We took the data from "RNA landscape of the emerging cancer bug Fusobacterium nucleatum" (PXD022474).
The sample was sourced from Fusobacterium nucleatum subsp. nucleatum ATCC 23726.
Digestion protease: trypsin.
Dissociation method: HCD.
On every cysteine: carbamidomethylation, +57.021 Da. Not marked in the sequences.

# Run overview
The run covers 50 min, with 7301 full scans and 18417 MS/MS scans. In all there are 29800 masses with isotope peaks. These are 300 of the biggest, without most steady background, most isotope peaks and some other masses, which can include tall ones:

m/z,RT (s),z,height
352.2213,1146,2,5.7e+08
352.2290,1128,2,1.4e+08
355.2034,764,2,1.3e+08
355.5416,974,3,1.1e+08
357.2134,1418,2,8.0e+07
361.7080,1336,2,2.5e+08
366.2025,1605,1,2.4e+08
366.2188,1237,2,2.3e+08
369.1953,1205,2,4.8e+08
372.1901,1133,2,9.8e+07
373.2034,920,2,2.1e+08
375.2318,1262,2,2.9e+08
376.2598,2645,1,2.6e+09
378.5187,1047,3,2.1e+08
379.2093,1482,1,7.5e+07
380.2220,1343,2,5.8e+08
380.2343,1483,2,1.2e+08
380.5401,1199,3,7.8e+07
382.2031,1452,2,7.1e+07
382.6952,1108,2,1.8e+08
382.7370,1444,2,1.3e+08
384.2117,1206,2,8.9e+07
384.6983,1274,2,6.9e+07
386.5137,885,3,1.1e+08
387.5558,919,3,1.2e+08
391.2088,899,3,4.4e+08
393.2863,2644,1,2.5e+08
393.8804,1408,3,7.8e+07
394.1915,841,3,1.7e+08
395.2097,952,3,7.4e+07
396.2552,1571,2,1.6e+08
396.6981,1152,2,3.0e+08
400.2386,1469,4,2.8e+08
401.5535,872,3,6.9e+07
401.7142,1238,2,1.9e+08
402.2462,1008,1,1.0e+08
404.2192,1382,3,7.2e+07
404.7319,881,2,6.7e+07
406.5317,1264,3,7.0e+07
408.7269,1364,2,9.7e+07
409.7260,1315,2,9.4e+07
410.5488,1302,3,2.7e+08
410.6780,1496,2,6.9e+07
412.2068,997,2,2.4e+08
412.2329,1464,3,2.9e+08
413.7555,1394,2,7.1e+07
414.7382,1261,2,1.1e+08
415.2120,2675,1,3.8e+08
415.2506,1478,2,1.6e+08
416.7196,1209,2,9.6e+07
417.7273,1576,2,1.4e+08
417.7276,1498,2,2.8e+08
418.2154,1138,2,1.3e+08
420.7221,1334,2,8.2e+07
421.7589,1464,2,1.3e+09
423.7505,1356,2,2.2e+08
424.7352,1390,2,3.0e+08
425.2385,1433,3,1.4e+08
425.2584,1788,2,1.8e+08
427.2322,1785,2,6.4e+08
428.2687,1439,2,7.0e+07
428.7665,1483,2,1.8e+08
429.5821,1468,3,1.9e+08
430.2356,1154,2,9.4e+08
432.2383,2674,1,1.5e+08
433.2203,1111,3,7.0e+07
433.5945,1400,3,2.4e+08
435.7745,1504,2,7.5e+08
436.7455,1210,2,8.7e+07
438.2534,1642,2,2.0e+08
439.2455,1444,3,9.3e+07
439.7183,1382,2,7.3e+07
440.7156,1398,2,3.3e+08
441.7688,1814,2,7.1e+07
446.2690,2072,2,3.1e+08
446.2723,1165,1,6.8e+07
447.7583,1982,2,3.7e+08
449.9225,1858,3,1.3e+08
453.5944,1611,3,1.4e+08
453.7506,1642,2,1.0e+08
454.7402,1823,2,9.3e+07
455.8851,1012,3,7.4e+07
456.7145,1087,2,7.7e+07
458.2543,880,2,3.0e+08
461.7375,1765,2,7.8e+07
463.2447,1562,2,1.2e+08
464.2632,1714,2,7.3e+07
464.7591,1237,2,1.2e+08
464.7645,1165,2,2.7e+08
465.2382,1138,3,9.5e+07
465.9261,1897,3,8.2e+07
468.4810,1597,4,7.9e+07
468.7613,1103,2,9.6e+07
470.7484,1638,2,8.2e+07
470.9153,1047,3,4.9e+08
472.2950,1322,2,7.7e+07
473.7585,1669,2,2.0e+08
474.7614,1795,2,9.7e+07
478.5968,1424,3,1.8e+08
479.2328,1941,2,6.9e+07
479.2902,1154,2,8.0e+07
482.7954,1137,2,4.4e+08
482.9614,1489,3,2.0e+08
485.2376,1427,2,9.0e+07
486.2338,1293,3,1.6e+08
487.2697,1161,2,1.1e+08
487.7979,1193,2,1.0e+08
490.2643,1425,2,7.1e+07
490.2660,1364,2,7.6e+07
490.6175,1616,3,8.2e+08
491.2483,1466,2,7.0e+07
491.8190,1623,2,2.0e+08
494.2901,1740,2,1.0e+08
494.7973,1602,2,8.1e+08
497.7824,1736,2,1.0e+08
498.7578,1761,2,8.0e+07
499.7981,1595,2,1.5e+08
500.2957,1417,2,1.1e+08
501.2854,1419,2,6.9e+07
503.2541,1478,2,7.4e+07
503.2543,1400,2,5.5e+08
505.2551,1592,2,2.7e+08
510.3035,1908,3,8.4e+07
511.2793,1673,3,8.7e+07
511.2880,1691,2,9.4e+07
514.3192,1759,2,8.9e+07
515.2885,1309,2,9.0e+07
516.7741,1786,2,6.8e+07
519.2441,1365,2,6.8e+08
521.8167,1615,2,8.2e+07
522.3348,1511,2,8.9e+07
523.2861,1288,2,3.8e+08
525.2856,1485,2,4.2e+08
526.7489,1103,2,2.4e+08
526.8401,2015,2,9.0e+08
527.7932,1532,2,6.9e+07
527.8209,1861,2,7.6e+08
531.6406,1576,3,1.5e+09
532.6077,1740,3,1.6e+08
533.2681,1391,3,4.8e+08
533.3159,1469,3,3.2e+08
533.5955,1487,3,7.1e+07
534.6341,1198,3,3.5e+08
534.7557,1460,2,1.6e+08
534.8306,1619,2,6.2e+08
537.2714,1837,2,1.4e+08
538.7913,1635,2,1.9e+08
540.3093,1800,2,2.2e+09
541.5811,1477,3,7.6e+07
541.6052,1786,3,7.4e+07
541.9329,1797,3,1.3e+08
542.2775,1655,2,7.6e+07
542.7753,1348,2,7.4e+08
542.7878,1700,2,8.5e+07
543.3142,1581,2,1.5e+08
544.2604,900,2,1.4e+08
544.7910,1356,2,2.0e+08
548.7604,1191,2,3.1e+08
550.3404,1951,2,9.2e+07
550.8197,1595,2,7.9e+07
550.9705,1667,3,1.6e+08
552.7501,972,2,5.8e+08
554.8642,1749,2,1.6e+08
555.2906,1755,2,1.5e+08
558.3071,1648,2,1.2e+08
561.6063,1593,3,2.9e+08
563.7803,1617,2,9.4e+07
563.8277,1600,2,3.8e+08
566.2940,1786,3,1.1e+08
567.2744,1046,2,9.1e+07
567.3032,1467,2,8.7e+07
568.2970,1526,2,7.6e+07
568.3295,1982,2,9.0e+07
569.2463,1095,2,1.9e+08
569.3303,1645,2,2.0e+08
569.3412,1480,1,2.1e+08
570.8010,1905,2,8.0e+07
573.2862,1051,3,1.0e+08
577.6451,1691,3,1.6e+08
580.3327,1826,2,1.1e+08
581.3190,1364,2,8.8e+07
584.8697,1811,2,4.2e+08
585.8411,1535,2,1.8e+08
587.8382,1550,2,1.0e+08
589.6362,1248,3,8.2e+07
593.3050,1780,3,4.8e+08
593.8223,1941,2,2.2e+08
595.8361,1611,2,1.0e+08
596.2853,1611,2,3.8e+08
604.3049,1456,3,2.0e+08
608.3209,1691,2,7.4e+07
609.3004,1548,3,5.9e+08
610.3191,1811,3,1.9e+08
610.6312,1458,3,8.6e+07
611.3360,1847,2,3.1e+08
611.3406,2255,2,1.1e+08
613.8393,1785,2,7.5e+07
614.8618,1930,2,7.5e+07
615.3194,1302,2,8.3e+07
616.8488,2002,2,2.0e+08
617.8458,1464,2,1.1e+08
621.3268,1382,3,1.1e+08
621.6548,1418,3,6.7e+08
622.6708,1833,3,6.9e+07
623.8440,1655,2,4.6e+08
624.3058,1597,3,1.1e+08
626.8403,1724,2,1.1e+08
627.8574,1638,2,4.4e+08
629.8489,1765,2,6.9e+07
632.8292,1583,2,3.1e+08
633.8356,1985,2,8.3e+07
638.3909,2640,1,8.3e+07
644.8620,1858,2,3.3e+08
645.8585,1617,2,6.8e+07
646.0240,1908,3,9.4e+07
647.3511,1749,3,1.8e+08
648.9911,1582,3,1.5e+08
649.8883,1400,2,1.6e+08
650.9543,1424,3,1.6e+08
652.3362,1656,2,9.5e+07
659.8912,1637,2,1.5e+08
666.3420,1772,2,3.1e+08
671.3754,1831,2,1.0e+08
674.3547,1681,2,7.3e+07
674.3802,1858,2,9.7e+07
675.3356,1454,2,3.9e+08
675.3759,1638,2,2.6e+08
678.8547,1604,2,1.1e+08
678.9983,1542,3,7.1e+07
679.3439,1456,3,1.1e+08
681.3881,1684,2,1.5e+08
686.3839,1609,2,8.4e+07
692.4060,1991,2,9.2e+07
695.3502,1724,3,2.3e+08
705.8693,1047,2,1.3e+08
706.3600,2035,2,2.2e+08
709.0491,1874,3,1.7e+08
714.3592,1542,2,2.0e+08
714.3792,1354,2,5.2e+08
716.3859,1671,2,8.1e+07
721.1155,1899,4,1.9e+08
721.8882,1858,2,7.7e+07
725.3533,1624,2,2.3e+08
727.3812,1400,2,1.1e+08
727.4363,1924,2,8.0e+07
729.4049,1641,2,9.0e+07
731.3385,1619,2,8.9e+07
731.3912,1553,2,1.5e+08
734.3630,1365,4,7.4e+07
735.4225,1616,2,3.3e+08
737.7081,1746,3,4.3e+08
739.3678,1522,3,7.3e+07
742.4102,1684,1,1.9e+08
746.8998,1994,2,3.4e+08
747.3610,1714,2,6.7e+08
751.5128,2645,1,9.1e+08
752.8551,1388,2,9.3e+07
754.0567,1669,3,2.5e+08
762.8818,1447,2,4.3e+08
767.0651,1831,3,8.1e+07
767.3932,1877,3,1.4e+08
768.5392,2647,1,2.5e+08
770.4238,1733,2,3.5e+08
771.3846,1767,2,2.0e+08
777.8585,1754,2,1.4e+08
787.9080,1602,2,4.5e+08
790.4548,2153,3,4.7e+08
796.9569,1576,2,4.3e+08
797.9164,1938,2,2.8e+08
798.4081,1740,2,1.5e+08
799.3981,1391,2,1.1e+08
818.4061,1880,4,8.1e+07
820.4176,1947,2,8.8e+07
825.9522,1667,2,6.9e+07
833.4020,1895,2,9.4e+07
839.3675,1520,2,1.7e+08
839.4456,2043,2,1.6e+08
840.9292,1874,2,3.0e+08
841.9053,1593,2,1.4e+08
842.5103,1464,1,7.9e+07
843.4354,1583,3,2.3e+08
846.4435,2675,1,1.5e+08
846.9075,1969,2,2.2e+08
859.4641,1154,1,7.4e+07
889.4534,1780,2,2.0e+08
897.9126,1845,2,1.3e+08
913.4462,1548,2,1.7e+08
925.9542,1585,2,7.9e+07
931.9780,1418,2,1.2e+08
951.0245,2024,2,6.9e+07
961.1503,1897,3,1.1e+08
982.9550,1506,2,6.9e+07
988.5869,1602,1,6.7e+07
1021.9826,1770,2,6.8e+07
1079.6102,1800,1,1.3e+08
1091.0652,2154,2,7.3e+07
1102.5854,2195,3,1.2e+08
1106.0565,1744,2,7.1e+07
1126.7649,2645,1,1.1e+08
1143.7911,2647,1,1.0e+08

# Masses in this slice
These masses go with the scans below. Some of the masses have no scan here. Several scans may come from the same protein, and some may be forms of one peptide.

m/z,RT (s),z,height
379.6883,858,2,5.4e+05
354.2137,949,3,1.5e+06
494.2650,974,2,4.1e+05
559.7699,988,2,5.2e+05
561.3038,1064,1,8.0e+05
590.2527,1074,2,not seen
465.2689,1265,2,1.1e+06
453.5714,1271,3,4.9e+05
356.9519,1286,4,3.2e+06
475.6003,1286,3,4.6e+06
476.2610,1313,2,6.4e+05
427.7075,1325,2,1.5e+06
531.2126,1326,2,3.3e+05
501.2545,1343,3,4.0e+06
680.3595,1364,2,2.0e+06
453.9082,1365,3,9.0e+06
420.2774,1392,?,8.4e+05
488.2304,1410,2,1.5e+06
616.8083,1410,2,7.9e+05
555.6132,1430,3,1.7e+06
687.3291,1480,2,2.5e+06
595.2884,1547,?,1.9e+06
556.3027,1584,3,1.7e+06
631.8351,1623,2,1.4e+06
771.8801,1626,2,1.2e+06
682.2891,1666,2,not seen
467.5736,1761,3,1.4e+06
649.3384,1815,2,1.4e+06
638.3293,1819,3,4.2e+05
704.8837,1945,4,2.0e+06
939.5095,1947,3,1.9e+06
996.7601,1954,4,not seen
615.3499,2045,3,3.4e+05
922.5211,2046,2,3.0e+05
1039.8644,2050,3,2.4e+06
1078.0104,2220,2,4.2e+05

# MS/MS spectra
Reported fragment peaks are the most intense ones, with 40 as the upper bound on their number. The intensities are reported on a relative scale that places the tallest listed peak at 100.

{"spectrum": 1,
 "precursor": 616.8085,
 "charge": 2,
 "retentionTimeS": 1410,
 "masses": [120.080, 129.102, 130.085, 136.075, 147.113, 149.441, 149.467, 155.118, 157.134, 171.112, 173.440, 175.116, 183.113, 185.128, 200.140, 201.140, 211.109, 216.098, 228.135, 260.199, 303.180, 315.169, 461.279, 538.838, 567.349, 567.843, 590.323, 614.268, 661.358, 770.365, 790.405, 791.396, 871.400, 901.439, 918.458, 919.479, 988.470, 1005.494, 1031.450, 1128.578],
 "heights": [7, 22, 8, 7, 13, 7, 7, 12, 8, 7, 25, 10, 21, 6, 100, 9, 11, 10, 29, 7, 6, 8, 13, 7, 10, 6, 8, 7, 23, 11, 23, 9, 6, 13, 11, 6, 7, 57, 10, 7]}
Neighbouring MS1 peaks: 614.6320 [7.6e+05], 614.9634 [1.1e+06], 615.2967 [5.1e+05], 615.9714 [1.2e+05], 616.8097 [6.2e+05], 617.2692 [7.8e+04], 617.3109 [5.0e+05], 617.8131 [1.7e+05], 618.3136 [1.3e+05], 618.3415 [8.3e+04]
Best hit: NLSQEAENSLK (confidence 99%)
Identified fragments: 129.10 -> y1-H2O, 130.09 -> y1-NH3, 147.11 -> y1, 200.14 -> a2, 211.11 -> b2-NH3, 216.10 -> SQ internal, 228.14 -> b2, 260.20 -> y2, 315.17 -> b3, 461.28 -> y4, 590.32 -> y5, 661.36 -> y6, 790.41 -> y7, 901.44 -> y8-NH3, 918.46 -> y8, 988.47 -> y9-NH3, 1005.49 -> y9

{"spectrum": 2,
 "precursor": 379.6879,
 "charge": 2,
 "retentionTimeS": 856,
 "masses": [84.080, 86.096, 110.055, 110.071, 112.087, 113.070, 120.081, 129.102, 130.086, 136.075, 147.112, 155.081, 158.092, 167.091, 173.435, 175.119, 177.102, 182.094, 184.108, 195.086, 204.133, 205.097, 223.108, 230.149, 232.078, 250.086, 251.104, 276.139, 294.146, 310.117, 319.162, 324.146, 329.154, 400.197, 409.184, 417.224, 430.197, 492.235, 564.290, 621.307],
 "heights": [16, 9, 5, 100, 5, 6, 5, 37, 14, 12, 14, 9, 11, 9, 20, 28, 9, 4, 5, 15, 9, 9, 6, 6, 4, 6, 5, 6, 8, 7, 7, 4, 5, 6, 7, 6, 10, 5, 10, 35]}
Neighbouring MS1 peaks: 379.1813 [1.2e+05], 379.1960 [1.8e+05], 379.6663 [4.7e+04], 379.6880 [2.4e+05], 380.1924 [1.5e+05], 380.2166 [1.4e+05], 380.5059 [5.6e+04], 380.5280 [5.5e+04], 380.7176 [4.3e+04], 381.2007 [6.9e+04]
Best hit: HGFAGNR (confidence 95%)
Identified fragments: 110.07 -> immonium H, 112.09 -> immonium R-NH3, 120.08 -> immonium F, 158.09 -> y1-NH3, 167.09 -> a2, 175.12 -> y1, 177.10 -> GF-CO internal, 195.09 -> b2, 205.10 -> GF internal, 324.15 -> b3-H2O, 329.15 -> y3-NH3, 400.20 -> y4-NH3, 417.22 -> y4, 564.29 -> y5, 621.31 -> y6

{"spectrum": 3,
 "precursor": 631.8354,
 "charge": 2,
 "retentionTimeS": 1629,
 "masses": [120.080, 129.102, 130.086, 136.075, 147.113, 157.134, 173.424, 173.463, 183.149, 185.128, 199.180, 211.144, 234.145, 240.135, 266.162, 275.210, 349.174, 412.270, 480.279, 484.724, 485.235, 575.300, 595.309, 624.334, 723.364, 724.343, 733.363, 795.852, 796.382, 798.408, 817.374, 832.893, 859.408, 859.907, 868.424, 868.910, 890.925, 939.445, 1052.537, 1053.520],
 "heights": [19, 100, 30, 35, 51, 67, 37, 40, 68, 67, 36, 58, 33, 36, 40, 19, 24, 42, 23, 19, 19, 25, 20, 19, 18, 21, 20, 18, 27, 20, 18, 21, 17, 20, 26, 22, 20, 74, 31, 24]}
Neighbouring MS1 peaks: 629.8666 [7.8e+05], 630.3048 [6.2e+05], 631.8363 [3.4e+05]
Best hit: not identified

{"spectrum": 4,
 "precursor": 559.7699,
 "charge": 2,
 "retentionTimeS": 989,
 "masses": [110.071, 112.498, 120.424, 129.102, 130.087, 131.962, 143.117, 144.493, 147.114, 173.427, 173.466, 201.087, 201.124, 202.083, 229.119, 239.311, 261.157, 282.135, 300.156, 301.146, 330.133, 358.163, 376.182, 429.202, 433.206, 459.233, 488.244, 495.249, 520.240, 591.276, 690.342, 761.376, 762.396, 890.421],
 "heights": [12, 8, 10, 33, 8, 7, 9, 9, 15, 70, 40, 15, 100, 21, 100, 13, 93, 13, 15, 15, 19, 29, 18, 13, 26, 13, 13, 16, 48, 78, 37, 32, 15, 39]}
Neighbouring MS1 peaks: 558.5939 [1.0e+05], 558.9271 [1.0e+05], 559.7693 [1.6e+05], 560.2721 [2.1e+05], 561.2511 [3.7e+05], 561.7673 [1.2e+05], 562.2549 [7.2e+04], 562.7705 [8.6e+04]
Best hit: VEEAVASGN(+0.98)NK (confidence 90%) / VEEAVASGNN(+0.98)K (confidence 10%)
The site of the modification is ambiguous.
Identified fragments for the first candidate: 129.10 -> y1-H2O, 130.09 -> y1-NH3, 147.11 -> y1, 201.09 -> EA internal, 201.12 -> a2, 229.12 -> b2, 261.16 -> y2, 300.16 -> EAV internal, 330.13 -> EEA internal, 358.16 -> b3, 376.18 -> y3, 429.20 -> b4, 433.21 -> y4, 520.24 -> y5, 591.28 -> y6, 690.34 -> y7, 761.38 -> y8, 890.42 -> y9

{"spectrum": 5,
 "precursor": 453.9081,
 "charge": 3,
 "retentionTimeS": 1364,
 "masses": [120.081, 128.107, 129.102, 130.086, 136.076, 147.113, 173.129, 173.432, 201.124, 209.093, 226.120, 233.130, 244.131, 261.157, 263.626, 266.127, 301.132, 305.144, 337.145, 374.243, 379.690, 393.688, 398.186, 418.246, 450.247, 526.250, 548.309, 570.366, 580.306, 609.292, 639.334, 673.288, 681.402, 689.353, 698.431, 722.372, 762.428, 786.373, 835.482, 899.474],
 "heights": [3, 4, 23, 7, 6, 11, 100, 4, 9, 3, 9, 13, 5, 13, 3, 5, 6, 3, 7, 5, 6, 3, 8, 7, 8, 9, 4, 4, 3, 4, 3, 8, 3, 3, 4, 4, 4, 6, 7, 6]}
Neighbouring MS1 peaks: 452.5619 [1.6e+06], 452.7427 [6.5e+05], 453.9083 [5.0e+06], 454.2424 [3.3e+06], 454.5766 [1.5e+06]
Best hit: SLPYHQM(+15.99)ILNK (confidence 99%)
Identified fragments: 129.10 -> y1-H2O, 130.09 -> y1-NH3, 136.08 -> immonium Y, 147.11 -> y1, 173.13 -> a2, 201.12 -> b2, 244.13 -> y2-NH3, 261.16 -> y2, 266.13 -> HQ internal, 301.13 -> YH internal, 374.24 -> y3, 398.19 -> PYH internal, 418.25 -> y7-CH4SO 2+, 450.25 -> y7 2+, 526.25 -> HQM(+15.99)I internal, 548.31 -> y9-CH4SO 2+, 570.37 -> y5-CH4SO, 580.31 -> y9 2+, 762.43 -> y6, 835.48 -> y7-CH4SO, 899.47 -> y7

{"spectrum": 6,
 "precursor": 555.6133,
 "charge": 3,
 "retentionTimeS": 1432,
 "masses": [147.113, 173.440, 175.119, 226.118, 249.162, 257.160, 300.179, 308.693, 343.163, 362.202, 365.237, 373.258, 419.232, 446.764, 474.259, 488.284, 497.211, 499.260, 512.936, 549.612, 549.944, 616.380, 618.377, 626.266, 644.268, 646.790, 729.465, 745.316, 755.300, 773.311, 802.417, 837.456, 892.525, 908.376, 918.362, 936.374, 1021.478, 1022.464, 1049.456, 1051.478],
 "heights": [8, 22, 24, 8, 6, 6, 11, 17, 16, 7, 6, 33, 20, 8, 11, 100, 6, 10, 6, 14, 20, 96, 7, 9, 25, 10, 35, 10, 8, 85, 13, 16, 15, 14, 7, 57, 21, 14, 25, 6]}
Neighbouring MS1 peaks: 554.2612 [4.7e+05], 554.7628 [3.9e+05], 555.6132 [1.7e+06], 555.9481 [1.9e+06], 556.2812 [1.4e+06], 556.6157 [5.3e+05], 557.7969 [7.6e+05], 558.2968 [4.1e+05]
Best hit: EDRNEEYLKDVVR (confidence 99%)
Identified fragments: 175.12 -> y1, 257.16 -> y2-NH3, 300.18 -> y5-NH3 2+, 308.69 -> y5 2+, 365.24 -> y6 2+, 373.26 -> y3, 446.76 -> y7 2+, 474.26 -> y11 3+, 488.28 -> y4, 497.21 -> b4-H2O, 549.61 -> precursor-H2O 3+, 549.94 -> precursor-NH3 3+, 616.38 -> y5, 644.27 -> b5, 646.79 -> b10 2+, 729.47 -> y6, 745.32 -> a6, 755.30 -> b6-H2O, 773.31 -> b6, 892.53 -> y7, 908.38 -> a7, 918.36 -> b7-H2O, 936.37 -> b7, 1049.46 -> b8

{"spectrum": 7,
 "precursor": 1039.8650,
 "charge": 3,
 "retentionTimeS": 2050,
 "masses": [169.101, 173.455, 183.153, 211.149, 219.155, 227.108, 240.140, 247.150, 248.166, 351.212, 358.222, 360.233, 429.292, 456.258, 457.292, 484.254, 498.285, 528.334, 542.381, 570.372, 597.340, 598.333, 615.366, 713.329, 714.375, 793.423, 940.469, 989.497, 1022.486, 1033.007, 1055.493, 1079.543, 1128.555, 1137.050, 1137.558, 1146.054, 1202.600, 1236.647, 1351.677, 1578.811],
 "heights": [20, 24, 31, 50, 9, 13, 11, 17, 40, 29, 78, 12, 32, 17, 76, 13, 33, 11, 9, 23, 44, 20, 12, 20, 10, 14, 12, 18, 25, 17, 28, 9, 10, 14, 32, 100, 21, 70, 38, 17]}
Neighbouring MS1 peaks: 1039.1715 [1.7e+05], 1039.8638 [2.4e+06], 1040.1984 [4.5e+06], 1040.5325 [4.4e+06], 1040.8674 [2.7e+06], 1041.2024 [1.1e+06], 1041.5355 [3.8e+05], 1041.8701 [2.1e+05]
Best hit: VSAPLFVIPESGLNDNLN(+0.98)GTERPVSFDTK (confidence 60%) / other (confidence 40%)
Identified fragments: 169.10 -> b2-H2O, 240.14 -> b3-H2O, 248.17 -> y2, 360.23 -> LFV internal, 484.25 -> TERP internal, 570.37 -> PLFVI internal, 597.34 -> b6-H2O, 615.37 -> b6, 793.42 -> y7, 989.50 -> y18 2+, 1033.01 -> y19 2+, 1137.05 -> y21-H2O 2+, 1137.56 -> y21-NH3 2+, 1146.05 -> y21 2+, 1202.60 -> y22 2+, 1236.65 -> y11, 1351.68 -> y12, 1578.81 -> y14

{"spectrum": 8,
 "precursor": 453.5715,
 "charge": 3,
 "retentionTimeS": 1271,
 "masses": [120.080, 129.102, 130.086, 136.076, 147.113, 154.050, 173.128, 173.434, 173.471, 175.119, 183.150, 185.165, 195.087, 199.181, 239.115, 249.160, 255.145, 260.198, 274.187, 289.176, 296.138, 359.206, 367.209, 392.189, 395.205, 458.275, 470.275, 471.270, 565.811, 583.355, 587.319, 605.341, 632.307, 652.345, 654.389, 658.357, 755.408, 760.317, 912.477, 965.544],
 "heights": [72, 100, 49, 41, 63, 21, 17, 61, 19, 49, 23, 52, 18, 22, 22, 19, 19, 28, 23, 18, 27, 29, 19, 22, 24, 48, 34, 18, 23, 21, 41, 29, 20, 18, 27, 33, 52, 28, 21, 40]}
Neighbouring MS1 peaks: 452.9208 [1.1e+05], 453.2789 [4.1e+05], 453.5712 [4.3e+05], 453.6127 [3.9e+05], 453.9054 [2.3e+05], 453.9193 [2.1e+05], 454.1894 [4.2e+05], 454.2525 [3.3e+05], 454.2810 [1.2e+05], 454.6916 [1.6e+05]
Best hit: IVSM(+15.99)EEAISHVK (confidence 90%)
Identified fragments: 129.10 -> y1-H2O, 130.09 -> y1-NH3, 147.11 -> y1, 185.17 -> a2, 470.28 -> y4, 583.36 -> y5, 654.39 -> y6, 912.48 -> y8

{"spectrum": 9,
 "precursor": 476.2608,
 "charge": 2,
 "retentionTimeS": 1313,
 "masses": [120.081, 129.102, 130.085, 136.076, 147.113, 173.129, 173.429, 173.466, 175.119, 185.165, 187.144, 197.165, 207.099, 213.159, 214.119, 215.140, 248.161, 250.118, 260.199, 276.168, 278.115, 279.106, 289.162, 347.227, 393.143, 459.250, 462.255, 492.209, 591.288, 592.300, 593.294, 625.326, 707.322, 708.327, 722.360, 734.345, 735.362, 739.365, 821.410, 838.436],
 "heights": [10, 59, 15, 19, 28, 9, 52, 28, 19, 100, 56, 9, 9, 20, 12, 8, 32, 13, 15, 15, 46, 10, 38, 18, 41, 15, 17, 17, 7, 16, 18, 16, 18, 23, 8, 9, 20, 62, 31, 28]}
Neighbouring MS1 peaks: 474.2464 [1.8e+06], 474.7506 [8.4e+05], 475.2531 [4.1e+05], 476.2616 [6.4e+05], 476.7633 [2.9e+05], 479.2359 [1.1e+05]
Best hit: IVNYDVTK (confidence 99%)
Identified fragments: 129.10 -> y1-H2O, 130.09 -> y1-NH3, 136.08 -> immonium Y, 147.11 -> y1, 185.17 -> a2, 213.16 -> b2, 248.16 -> y2, 347.23 -> y3, 393.14 -> NYD internal, 462.26 -> y4, 492.21 -> VNYD internal, 625.33 -> y5, 739.37 -> y6, 821.41 -> y7-NH3, 838.44 -> y7

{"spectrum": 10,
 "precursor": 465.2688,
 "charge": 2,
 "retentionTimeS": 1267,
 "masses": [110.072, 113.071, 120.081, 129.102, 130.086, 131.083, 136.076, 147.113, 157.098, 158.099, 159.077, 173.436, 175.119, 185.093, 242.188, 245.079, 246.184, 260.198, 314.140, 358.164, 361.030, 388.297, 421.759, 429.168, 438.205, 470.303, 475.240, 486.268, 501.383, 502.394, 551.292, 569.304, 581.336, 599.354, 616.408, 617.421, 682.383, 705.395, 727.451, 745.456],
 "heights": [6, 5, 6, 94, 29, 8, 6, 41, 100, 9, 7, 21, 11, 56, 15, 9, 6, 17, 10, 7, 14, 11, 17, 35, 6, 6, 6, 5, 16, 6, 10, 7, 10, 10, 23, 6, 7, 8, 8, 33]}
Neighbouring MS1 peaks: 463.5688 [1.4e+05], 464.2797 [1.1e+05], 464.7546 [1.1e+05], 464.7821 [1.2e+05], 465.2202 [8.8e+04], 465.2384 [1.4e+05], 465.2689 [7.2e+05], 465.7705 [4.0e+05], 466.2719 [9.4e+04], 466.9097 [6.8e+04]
Best hit: (-17.03)-QDTTIKIK (confidence 70%) / other (confidence 30%)
Identified fragments: 129.10 -> y1-H2O, 130.09 -> y1-NH3, 147.11 -> y1, 242.19 -> y2-H2O, 260.20 -> y2, 388.30 -> y3, 429.17 -> b4, 501.38 -> y4

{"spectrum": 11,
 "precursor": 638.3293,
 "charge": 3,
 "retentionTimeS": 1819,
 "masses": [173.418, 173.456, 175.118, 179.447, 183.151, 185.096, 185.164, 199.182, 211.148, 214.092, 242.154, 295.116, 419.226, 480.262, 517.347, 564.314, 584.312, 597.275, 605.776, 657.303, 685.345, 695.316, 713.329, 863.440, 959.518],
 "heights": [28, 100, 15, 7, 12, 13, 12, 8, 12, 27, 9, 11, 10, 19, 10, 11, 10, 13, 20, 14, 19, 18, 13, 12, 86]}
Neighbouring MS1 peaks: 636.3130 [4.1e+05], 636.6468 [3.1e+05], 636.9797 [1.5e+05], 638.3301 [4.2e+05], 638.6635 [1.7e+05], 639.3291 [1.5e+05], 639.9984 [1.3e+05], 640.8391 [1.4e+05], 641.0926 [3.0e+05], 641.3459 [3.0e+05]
Best hit: FM(+15.99)TFLGIQPSEELEKK (confidence 35%) / other (confidence 65%)
Identified fragments: 295.12 -> b2, 419.23 -> TFLG internal, 480.26 -> y8 2+, 695.32 -> b6-H2O, 713.33 -> b6, 959.52 -> y8

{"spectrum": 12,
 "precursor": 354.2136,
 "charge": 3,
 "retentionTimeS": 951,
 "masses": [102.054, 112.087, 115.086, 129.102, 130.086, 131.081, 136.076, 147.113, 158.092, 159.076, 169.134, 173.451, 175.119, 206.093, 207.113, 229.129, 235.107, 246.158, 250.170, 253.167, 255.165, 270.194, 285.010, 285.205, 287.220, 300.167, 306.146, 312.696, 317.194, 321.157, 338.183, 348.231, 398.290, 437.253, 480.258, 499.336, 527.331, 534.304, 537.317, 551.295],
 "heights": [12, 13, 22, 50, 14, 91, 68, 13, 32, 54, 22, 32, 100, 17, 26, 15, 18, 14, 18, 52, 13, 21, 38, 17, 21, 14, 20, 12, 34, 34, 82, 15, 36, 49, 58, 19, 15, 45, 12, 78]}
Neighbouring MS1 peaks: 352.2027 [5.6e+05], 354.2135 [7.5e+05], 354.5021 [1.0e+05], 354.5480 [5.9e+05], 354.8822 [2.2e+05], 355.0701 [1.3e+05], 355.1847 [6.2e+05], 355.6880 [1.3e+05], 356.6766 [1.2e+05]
Best hit: LRKEPVYR (confidence 99%)
Identified fragments: 102.05 -> immonium E, 112.09 -> immonium R-NH3, 136.08 -> immonium Y, 158.09 -> y1-NH3, 175.12 -> y1, 253.17 -> b2-NH3, 255.17 -> b4-H2O 2+, 270.19 -> b2, 285.21 -> RK internal, 312.70 -> b5 2+, 321.16 -> y2-NH3, 338.18 -> y2, 398.29 -> b3, 437.25 -> y3, 499.34 -> a4, 527.33 -> b4, 534.30 -> y4

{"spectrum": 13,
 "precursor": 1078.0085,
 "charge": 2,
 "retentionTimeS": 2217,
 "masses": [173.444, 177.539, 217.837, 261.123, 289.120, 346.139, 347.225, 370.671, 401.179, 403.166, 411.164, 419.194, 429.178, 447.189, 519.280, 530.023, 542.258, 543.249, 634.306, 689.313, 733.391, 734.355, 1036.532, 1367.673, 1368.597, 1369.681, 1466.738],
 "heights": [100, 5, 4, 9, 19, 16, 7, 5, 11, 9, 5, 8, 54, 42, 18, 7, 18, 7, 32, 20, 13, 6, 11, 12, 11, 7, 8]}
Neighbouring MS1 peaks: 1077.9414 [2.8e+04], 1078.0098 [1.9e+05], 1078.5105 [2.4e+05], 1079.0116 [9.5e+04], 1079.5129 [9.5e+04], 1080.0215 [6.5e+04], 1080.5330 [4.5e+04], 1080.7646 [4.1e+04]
Best hit: no reliable match

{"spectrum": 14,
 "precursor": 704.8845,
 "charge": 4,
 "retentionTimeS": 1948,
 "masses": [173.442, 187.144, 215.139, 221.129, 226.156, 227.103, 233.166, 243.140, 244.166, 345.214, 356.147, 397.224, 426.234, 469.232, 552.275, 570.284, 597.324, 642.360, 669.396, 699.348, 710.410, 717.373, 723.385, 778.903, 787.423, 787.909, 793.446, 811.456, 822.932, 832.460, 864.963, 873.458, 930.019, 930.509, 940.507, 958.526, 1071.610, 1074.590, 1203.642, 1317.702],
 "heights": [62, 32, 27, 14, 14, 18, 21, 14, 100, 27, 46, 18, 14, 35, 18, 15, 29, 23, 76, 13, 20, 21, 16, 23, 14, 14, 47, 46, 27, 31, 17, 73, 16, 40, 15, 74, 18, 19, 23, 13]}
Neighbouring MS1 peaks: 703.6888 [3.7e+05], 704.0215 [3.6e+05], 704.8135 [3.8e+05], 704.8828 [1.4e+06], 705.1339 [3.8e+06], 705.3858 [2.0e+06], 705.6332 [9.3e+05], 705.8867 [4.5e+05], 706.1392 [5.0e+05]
Best hit: KLPEEITFITAQELENKYPNLTPK (confidence 99%)
Identified fragments: 187.14 -> IT-CO internal, 215.14 -> IT internal, 226.16 -> y2-H2O, 227.10 -> PE internal, 244.17 -> y2, 345.21 -> y3, 356.15 -> PEE internal, 397.22 -> b7-H2O 2+, 426.23 -> PNLT internal, 469.23 -> LPEE internal, 597.32 -> b5, 669.40 -> y6, 710.41 -> b6, 723.39 -> y12 2+, 778.90 -> y13-NH3 2+, 787.42 -> y13 2+, 793.45 -> b7-H2O, 811.46 -> b7, 822.93 -> y14 2+, 832.46 -> y7, 873.46 -> y15 2+, 940.51 -> b8-H2O, 958.53 -> b8, 1071.61 -> b9, 1074.59 -> y9, 1203.64 -> y10

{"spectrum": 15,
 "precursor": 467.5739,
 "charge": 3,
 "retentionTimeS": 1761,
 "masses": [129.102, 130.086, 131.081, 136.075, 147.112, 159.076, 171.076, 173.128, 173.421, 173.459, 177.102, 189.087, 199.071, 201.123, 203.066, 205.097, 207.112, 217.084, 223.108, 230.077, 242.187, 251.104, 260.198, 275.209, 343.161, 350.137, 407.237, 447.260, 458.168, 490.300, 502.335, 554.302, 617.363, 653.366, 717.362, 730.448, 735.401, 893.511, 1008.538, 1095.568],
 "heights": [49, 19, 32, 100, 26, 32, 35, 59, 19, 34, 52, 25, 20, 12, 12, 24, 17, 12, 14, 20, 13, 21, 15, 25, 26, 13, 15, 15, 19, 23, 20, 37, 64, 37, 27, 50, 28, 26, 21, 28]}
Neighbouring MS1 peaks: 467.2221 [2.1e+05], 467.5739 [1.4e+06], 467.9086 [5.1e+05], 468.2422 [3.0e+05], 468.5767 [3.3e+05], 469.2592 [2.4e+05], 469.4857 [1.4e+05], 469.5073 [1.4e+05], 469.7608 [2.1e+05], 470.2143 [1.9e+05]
Best hit: TGFSDYLDNLKK (confidence 99%)
Identified fragments: 129.10 -> y1-H2O, 130.09 -> y1-NH3, 131.08 -> a2, 136.08 -> immonium Y, 147.11 -> y1, 159.08 -> b2, 177.10 -> GF-CO internal, 203.07 -> SD internal, 205.10 -> GF internal, 230.08 -> DN internal, 242.19 -> LK internal, 275.21 -> y2, 343.16 -> LDN internal, 350.14 -> FSD internal, 447.26 -> y7 2+, 502.34 -> y4, 617.36 -> y5, 730.45 -> y6, 893.51 -> y7, 1008.54 -> y8, 1095.57 -> y9

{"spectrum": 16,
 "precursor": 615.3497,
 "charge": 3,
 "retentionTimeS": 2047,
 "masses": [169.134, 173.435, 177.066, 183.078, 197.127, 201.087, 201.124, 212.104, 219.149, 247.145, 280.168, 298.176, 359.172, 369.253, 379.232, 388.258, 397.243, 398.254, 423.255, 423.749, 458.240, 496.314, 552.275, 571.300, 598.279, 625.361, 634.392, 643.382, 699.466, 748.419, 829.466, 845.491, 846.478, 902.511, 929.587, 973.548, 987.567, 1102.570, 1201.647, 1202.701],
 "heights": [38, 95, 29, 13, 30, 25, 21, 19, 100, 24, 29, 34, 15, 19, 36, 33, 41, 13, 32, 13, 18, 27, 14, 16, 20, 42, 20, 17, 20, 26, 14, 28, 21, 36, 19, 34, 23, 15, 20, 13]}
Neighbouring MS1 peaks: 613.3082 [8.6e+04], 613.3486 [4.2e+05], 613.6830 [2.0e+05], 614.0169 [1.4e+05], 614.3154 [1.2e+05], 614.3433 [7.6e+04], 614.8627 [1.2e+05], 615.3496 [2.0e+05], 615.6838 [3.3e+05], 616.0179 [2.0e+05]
Best hit: FVPVTVVEAGPNFVLQK (confidence 99%)
Identified fragments: 219.15 -> a2, 247.15 -> b2, 280.17 -> PVT-H2O internal, 298.18 -> PVT internal, 359.17 -> PNF internal, 388.26 -> y3, 397.24 -> VPVT internal, 423.26 -> y7 2+, 458.24 -> PNFV internal, 496.31 -> PVTVV internal, 625.36 -> b6-H2O, 634.39 -> y5, 643.38 -> b6, 845.49 -> y7, 902.51 -> y8, 973.55 -> y9, 1201.65 -> y11

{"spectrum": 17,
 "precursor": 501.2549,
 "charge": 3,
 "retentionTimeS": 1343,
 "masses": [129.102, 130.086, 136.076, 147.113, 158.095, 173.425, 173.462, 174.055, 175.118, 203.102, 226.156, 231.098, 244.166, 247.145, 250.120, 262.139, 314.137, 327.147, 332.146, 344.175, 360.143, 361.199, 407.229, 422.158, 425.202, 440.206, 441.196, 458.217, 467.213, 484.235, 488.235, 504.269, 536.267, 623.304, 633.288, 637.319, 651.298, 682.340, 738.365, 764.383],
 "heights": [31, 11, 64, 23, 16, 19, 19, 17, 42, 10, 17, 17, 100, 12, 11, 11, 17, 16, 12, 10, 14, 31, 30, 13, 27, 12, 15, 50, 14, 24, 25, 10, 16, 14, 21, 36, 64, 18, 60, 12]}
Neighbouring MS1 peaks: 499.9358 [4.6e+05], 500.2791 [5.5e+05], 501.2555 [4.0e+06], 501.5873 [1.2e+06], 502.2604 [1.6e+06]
Best hit: KTEEYITTEYPK (confidence 99%)
Identified fragments: 129.10 -> y1-H2O, 130.09 -> y1-NH3, 136.08 -> immonium Y, 147.11 -> y1, 203.10 -> TT internal, 226.16 -> y2-H2O, 231.10 -> TE internal, 244.17 -> y2, 314.14 -> TTE-H2O internal, 332.15 -> TTE internal, 360.14 -> TEE internal, 407.23 -> y3, 422.16 -> EEY internal, 488.24 -> b4, 536.27 -> y4, 623.30 -> a5, 633.29 -> b5-H2O, 637.32 -> y5, 651.30 -> b5, 738.37 -> y6, 764.38 -> b6

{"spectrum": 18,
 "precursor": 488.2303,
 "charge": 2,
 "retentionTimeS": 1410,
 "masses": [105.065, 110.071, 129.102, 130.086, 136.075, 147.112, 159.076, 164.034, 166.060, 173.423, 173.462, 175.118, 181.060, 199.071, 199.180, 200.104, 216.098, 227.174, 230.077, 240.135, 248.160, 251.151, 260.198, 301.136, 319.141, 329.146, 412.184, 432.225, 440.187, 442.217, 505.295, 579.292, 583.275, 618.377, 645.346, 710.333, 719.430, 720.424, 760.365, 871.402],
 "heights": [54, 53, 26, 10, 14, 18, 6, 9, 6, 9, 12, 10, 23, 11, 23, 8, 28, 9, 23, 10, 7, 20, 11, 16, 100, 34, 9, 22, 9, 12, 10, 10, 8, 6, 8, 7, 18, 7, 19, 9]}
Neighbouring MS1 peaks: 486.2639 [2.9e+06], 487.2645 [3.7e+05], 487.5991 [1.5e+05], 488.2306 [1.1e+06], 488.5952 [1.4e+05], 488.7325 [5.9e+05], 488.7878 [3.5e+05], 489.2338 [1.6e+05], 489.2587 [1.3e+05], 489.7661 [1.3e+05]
Best hit: SQDNVIHY (confidence 98%)
Identified fragments: 110.07 -> immonium H, 136.08 -> immonium Y, 199.07 -> b2-NH3, 216.10 -> b2, 319.14 -> y2, 329.15 -> DNV internal, 432.23 -> y3, 760.37 -> y6, 871.40 -> y7-NH3

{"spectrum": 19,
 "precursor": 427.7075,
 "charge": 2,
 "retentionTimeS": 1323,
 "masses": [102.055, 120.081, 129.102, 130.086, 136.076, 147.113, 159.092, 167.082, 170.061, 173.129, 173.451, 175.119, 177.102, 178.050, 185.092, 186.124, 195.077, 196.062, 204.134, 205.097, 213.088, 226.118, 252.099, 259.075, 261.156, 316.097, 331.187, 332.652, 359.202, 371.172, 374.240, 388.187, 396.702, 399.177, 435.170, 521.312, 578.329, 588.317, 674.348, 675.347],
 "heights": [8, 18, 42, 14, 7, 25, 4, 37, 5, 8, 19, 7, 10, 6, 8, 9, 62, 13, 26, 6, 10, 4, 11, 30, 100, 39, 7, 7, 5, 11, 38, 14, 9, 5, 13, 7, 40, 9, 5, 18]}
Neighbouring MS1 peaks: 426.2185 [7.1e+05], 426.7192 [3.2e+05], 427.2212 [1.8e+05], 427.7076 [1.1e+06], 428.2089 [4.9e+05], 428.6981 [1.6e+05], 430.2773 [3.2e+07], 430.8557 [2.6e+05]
Best hit: EM(+15.99)GFIGGK (confidence 98%)
Identified fragments: 102.06 -> a1, 120.08 -> immonium F, 129.10 -> y1-H2O, 130.09 -> y1-NH3, 147.11 -> y1, 177.10 -> GF-CO internal, 186.12 -> y2-H2O, 204.13 -> y2, 205.10 -> GF internal, 213.09 -> b2-CH4SO, 259.08 -> b2-H2O, 261.16 -> y3, 316.10 -> b3-H2O, 374.24 -> y4, 521.31 -> y5, 578.33 -> y6

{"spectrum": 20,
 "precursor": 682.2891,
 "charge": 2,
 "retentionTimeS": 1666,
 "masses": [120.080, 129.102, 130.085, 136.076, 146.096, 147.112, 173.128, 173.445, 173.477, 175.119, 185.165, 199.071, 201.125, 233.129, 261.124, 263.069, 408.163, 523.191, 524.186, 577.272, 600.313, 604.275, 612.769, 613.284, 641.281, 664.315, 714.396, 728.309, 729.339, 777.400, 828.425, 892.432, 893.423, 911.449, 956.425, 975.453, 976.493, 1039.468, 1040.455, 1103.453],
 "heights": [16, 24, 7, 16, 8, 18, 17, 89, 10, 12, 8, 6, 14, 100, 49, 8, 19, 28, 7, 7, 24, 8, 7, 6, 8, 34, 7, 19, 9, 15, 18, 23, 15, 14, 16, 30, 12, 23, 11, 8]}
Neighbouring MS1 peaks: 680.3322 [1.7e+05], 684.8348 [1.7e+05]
Best hit: unknown

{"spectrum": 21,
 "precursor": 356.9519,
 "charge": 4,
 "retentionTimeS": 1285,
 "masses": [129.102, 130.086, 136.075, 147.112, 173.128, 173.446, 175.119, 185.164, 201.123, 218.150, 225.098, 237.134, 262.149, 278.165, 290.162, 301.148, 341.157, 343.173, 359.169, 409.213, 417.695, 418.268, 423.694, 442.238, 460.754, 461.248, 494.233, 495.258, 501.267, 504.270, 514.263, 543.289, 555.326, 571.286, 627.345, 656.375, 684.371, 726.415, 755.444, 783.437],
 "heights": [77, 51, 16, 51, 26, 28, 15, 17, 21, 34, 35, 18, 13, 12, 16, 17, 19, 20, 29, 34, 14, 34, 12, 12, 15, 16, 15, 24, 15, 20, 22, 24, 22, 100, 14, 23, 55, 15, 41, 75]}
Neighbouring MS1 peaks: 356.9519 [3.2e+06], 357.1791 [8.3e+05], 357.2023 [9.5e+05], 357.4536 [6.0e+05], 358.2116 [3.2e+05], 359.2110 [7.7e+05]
Best hit: SGERVEIVHSLAK (confidence 90%)
Identified fragments: 129.10 -> y1-H2O, 130.09 -> y1-NH3, 147.11 -> y1, 201.12 -> y2-NH3, 218.15 -> y2, 278.17 -> y5 2+, 343.17 -> GER internal, 418.27 -> y4, 442.24 -> GERV internal, 495.26 -> b9-H2O 2+, 504.27 -> b9 2+, 514.26 -> ERVE internal, 555.33 -> y5

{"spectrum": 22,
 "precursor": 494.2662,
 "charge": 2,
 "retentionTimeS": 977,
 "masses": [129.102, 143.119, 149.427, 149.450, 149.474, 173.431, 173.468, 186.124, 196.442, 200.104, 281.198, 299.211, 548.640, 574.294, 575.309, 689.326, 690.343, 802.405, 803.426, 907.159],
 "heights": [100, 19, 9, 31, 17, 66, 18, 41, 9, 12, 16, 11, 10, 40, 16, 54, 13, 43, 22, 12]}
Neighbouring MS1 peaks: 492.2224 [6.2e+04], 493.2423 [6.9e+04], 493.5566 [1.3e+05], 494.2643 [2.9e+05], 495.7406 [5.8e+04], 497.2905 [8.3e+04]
Best hit: none found

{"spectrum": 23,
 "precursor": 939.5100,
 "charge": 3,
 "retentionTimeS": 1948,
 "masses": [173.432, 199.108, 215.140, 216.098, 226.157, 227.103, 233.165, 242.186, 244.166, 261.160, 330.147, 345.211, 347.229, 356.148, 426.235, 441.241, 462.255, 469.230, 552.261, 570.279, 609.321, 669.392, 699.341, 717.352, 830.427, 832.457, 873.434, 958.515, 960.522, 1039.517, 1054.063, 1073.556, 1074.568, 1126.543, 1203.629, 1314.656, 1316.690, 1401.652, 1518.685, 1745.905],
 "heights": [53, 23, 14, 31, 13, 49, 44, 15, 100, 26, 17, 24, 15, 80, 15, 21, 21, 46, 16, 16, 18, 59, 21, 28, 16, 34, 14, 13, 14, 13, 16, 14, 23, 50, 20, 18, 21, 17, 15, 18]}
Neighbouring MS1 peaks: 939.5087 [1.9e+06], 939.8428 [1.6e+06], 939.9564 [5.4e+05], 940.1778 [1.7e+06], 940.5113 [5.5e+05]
The same neutral mass as scan 14, in a different charge state and at about the same time. Recurring here: that scan's b8, y2, y3, y6, y7 and y10.
Best hit: KLPEEITFITAQELENKYPNLTPK (confidence 90%)
Identified fragments: 226.16 -> y2-H2O, 242.19 -> b2, 244.17 -> y2, 345.21 -> y3, 356.15 -> PEE internal, 426.24 -> PNLT internal, 469.23 -> LPEE internal, 570.28 -> PEEIT internal, 669.39 -> y6, 832.46 -> y7, 958.52 -> b8, 1054.06 -> y18 2+, 1074.57 -> b18 2+, 1203.63 -> y10, 1745.91 -> y15

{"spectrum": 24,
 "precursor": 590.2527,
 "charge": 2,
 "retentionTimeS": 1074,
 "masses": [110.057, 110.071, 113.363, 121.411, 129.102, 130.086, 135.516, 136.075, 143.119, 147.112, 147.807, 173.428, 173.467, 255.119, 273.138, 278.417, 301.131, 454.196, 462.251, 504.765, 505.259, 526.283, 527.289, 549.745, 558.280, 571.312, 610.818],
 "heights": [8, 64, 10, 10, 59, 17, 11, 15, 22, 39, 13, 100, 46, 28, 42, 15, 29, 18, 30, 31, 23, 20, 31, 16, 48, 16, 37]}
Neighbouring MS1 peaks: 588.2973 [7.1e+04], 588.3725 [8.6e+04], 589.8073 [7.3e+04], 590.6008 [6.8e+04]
Best hit: unknown

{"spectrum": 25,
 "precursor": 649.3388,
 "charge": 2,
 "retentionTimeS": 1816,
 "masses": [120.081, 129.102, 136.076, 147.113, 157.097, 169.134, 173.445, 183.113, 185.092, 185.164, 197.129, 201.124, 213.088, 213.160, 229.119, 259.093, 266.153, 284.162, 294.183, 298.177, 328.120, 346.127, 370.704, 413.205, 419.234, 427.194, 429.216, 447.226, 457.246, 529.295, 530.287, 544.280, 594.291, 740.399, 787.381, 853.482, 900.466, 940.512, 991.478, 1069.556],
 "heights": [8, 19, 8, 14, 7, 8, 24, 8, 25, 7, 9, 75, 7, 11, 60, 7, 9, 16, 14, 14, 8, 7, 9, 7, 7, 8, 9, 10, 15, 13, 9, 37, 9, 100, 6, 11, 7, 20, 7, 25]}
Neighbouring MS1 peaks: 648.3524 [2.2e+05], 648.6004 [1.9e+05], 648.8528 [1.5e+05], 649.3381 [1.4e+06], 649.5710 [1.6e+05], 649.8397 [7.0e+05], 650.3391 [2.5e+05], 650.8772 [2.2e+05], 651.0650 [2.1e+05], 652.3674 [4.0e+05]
Best hit: VEESLPVSYFK (confidence 99%)
Identified fragments: 120.08 -> immonium F, 129.10 -> y1-H2O, 136.08 -> immonium Y, 147.11 -> y1, 169.13 -> PV-CO internal, 197.13 -> PV internal, 201.12 -> a2, 229.12 -> b2, 259.09 -> EE internal, 284.16 -> PVS internal, 294.18 -> y2, 298.18 -> SLP internal, 346.13 -> EES internal, 370.70 -> y6 2+, 447.23 -> PVSY internal, 457.25 -> y3, 544.28 -> y4, 594.29 -> PVSYF internal, 740.40 -> y6, 853.48 -> y7, 940.51 -> y8, 1069.56 -> y9

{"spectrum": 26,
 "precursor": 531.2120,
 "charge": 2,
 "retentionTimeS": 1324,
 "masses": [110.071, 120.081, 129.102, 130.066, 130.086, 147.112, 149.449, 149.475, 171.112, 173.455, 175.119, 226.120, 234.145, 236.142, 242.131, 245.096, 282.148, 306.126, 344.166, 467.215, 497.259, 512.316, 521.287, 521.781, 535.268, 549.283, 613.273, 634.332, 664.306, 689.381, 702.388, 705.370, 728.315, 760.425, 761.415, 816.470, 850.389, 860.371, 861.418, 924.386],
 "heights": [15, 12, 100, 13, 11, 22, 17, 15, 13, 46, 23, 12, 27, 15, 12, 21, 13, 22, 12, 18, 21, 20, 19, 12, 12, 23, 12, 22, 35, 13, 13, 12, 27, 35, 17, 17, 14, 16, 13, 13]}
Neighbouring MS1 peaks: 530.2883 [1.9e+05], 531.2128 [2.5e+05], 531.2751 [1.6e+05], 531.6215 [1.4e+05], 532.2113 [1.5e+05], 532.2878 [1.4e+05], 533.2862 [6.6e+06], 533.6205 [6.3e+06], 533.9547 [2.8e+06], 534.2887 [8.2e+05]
Best hit: M(+15.99)WDQM(+15.99)YR (confidence 50%) / other (confidence 50%)
Identified fragments: 175.12 -> y1, 306.13 -> a2, 613.27 -> y4, 664.31 -> y5-CH4SO, 728.32 -> y5, 850.39 -> y6-CH4SO

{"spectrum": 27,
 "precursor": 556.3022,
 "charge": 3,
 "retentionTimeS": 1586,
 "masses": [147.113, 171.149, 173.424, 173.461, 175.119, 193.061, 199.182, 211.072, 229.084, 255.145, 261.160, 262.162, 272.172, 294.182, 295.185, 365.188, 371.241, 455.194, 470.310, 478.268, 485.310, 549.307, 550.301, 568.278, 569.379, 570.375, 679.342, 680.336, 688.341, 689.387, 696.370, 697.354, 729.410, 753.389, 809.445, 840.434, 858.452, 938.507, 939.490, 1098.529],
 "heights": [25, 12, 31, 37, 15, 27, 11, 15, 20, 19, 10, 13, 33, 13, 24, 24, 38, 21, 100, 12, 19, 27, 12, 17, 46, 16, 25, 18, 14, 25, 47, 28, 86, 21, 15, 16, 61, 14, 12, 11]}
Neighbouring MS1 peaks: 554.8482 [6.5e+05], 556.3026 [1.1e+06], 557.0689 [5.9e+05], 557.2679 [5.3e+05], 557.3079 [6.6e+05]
Best hit: KLPENNIECVVVPR (confidence 99%)
Identified fragments: 175.12 -> y1, 255.15 -> y2-NH3, 272.17 -> y2, 371.24 -> y3, 470.31 -> y4, 550.30 -> precursor-H2O 3+, 568.28 -> PENNI internal, 569.38 -> y5, 679.34 -> b6-NH3, 696.37 -> b6, 729.41 -> y6, 858.45 -> y7, 1098.53 -> b9

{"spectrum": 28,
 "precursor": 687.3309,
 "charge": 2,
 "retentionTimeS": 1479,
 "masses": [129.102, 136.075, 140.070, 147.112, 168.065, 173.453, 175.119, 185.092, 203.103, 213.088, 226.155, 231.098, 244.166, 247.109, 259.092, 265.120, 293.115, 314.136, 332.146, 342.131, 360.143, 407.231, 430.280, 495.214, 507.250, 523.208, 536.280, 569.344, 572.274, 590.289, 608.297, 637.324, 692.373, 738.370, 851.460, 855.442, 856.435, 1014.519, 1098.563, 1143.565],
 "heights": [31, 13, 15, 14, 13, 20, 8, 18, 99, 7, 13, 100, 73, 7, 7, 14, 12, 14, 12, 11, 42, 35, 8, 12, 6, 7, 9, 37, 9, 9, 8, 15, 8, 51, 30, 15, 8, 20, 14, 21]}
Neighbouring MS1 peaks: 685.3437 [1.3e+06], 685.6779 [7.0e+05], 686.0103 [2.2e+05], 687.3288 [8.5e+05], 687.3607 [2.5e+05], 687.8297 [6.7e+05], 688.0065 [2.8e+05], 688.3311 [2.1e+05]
Relative to scan 17, this peptide measures about 128.10 Da lighter. Recurring here: scan 17's y1, y2, y3, y4, y5 and y6. Shifted by that mass: scan 17's b4 to 360.14 (b3 here), b5 to 523.21 (b4 here).
Best hit: TEEYITTEYPK (confidence 99%)
Identified fragments: 129.10 -> y1-H2O, 136.08 -> immonium Y, 147.11 -> y1, 203.10 -> a2, 213.09 -> b2-H2O, 226.16 -> y2-H2O, 231.10 -> b2, 244.17 -> y2, 259.09 -> EE internal, 265.12 -> EY-CO internal, 293.12 -> EY internal, 332.15 -> a3, 342.13 -> b3-H2O, 360.14 -> b3, 407.23 -> y3, 495.21 -> a4, 507.25 -> EYIT internal, 523.21 -> b4, 536.28 -> y4, 572.27 -> y9 2+, 637.32 -> y5, 738.37 -> y6, 851.46 -> y7, 1014.52 -> y8, 1143.57 -> y9

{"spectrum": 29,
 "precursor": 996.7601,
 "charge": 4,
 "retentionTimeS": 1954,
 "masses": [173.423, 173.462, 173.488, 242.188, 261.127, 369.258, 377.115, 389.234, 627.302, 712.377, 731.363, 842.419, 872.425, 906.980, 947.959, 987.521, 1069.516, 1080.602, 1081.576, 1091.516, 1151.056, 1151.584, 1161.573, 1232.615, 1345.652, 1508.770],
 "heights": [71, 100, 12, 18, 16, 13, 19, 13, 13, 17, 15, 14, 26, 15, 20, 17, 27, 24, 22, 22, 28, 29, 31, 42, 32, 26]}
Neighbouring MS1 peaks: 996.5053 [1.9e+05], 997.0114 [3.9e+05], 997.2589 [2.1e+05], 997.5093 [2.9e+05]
Best hit: unidentified

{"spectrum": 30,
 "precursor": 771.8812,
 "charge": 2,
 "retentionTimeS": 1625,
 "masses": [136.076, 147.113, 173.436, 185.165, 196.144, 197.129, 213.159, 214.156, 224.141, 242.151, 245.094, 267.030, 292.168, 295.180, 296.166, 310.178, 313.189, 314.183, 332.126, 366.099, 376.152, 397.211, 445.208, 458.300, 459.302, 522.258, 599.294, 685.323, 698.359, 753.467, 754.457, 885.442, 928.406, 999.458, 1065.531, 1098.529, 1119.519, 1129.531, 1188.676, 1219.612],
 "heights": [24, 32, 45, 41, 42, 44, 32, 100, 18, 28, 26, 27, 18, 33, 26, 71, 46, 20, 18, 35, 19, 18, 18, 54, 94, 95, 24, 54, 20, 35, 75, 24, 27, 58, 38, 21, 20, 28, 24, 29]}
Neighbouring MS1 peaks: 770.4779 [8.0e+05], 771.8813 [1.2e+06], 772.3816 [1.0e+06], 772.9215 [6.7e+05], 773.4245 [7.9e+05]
Best hit: QIATPM(+15.99)SIYPDYK (confidence 99%)
Identified fragments: 136.08 -> immonium Y, 147.11 -> y1, 214.16 -> a2, 224.14 -> b2-H2O, 242.15 -> b2, 292.17 -> y2-H2O, 295.18 -> b3-H2O, 310.18 -> y2, 313.19 -> b3, 332.13 -> PM(+15.99)S internal, 376.15 -> YPD internal, 397.21 -> b4-NH3, 522.26 -> y4, 685.32 -> y5, 885.44 -> y7, 1065.53 -> y9-CH4SO, 1129.53 -> y9

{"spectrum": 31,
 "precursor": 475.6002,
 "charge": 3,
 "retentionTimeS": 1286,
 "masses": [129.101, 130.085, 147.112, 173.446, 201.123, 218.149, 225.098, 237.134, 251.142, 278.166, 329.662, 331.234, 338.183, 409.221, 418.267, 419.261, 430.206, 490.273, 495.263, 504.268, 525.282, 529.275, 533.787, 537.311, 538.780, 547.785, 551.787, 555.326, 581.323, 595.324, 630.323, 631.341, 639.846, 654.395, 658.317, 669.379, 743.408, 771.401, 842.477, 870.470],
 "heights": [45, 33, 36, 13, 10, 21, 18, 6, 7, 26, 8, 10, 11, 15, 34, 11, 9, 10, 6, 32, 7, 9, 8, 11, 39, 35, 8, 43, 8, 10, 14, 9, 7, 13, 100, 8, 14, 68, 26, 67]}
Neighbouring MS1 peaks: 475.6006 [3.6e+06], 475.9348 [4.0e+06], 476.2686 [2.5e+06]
The same neutral mass as scan 21, in a different charge state and at about the same time. Shared peaks include scan 21's b9 2+, y1, y2, y4, y5 and y5 2+.
Best hit: SGERVEIVHSLAK (confidence 99%)
Identified fragments: 129.10 -> y1-H2O, 130.09 -> y1-NH3, 147.11 -> y1, 201.12 -> y2-NH3, 218.15 -> y2, 225.10 -> HS internal, 237.13 -> VH internal, 278.17 -> y5 2+, 329.66 -> b6 2+, 331.23 -> y3, 338.18 -> HSL internal, 409.22 -> HSLA internal, 418.27 -> y4, 430.21 -> b4, 495.26 -> b9-H2O 2+, 504.27 -> b9 2+, 529.28 -> b5, 537.31 -> y5-H2O, 538.78 -> b10-H2O 2+, 547.79 -> b10 2+, 555.33 -> y5, 595.32 -> b11-H2O 2+, 630.32 -> a6, 639.85 -> b12 2+, 654.40 -> y6, 658.32 -> b6, 669.38 -> y12 2+, 743.41 -> a7, 771.40 -> b7, 842.48 -> a8, 870.47 -> b8

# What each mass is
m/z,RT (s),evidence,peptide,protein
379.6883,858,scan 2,HGFAGNR,a variant or close relative of rplC
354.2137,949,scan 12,LRKEPVYR,L-rhamnonate dehydratase (D5RB60)
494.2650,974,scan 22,unassigned,-
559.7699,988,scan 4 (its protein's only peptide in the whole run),VEEAVASGN(+0.98)NK (site uncertain),rpsS (rests on one peptide)
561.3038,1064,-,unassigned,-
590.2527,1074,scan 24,unassigned,-
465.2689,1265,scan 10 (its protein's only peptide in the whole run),(-17.03)-QDTTIKIK (uncertain),"Gluconate 5-dehydrogenase (Q8RIB5), if the peptide is right (rests on one peptide)"
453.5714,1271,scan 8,IVSM(+15.99)EEAISHVK,ctfA
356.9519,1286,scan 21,SGERVEIVHSLAK,asnA
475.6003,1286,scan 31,SGERVEIVHSLAK,asnA
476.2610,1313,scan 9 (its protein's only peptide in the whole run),IVNYDVTK,MORN repeat protein (D5RDM8) (rests on one peptide)
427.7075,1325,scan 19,EM(+15.99)GFIGGK,L-rhamnonate dehydratase (D5RB60)
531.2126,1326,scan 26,M(+15.99)WDQM(+15.99)YR (only a guess),"L-rhamnonate dehydratase (D5RB60), if the peptide is right"
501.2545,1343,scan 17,KTEEYITTEYPK,asnA
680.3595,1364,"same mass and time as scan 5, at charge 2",SLPYHQM(+15.99)ILNK,asnA
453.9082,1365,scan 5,SLPYHQM(+15.99)ILNK,asnA
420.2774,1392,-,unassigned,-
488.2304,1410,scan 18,SQDNVIHY,citC
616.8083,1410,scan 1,NLSQEAENSLK,AlgX/AlgJ SGNH hydrolase-like domain-containing protein (D5RFF2)
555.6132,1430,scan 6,EDRNEEYLKDVVR,asnA
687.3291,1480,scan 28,TEEYITTEYPK,asnA
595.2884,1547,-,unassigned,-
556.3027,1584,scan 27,KLPENNIECVVVPR,citC
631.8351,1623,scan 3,unassigned,-
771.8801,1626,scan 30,QIATPM(+15.99)SIYPDYK,L-rhamnonate dehydratase (D5RB60)
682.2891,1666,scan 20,unassigned,-
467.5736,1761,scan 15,TGFSDYLDNLKK,citC
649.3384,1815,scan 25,VEESLPVSYFK,AlgX/AlgJ SGNH hydrolase-like domain-containing protein (D5RFF2)
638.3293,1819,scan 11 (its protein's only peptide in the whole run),FM(+15.99)TFLGIQPSEELEKK (only a guess),"Bacterial transcriptional activator domain-containing protein (D5RAQ5), if the peptide is right (rests on one peptide)"
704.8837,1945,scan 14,KLPEEITFITAQELENKYPNLTPK,asnA
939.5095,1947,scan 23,KLPEEITFITAQELENKYPNLTPK,asnA
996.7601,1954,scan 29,unassigned,-
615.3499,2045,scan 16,FVPVTVVEAGPNFVLQK,rplC
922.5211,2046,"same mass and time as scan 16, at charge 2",FVPVTVVEAGPNFVLQK,rplC
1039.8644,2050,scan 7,VSAPLFVIPESGLNDNLN(+0.98)GTERPVSFDTK (uncertain),"asnA, if the peptide is right"
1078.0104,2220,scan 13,unassigned,-

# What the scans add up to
- Scans 1 and 25: 2 peptides of AlgX/AlgJ SGNH hydrolase-like domain-containing protein (HMPREF0397_1937, D5RFF2). These scans cover residues 237-247 and 286-296 of its 465 residues.
- Scans 2 and 16: 2 peptides of Large ribosomal subunit protein uL3 (rplC, Q8RIF5) or of its close relatives.
- Scans 5, 6, 14, 17, 21, 23, 28 and 31: 6 peptides of Aspartate--ammonia ligase (asnA, P58824). These scans cover residues 65-77, 127-139, 147-158, 162-185 and 268-278 of its 327 residues. Scan 7 may belong here too.
- Scans 12, 19 and 30: 3 peptides of L-rhamnonate dehydratase (HMPREF0397_0445, D5RB60). These scans cover residues 35-47, 141-148 and 172-179 of its 396 residues. Scan 26 may belong here too.
- Scans 15, 18 and 27: 3 peptides of [Citrate [pro-3S]-lyase] ligase (citC, D5R9X8). These scans cover residues 125-136, 274-287 and 338-345 of its 345 residues.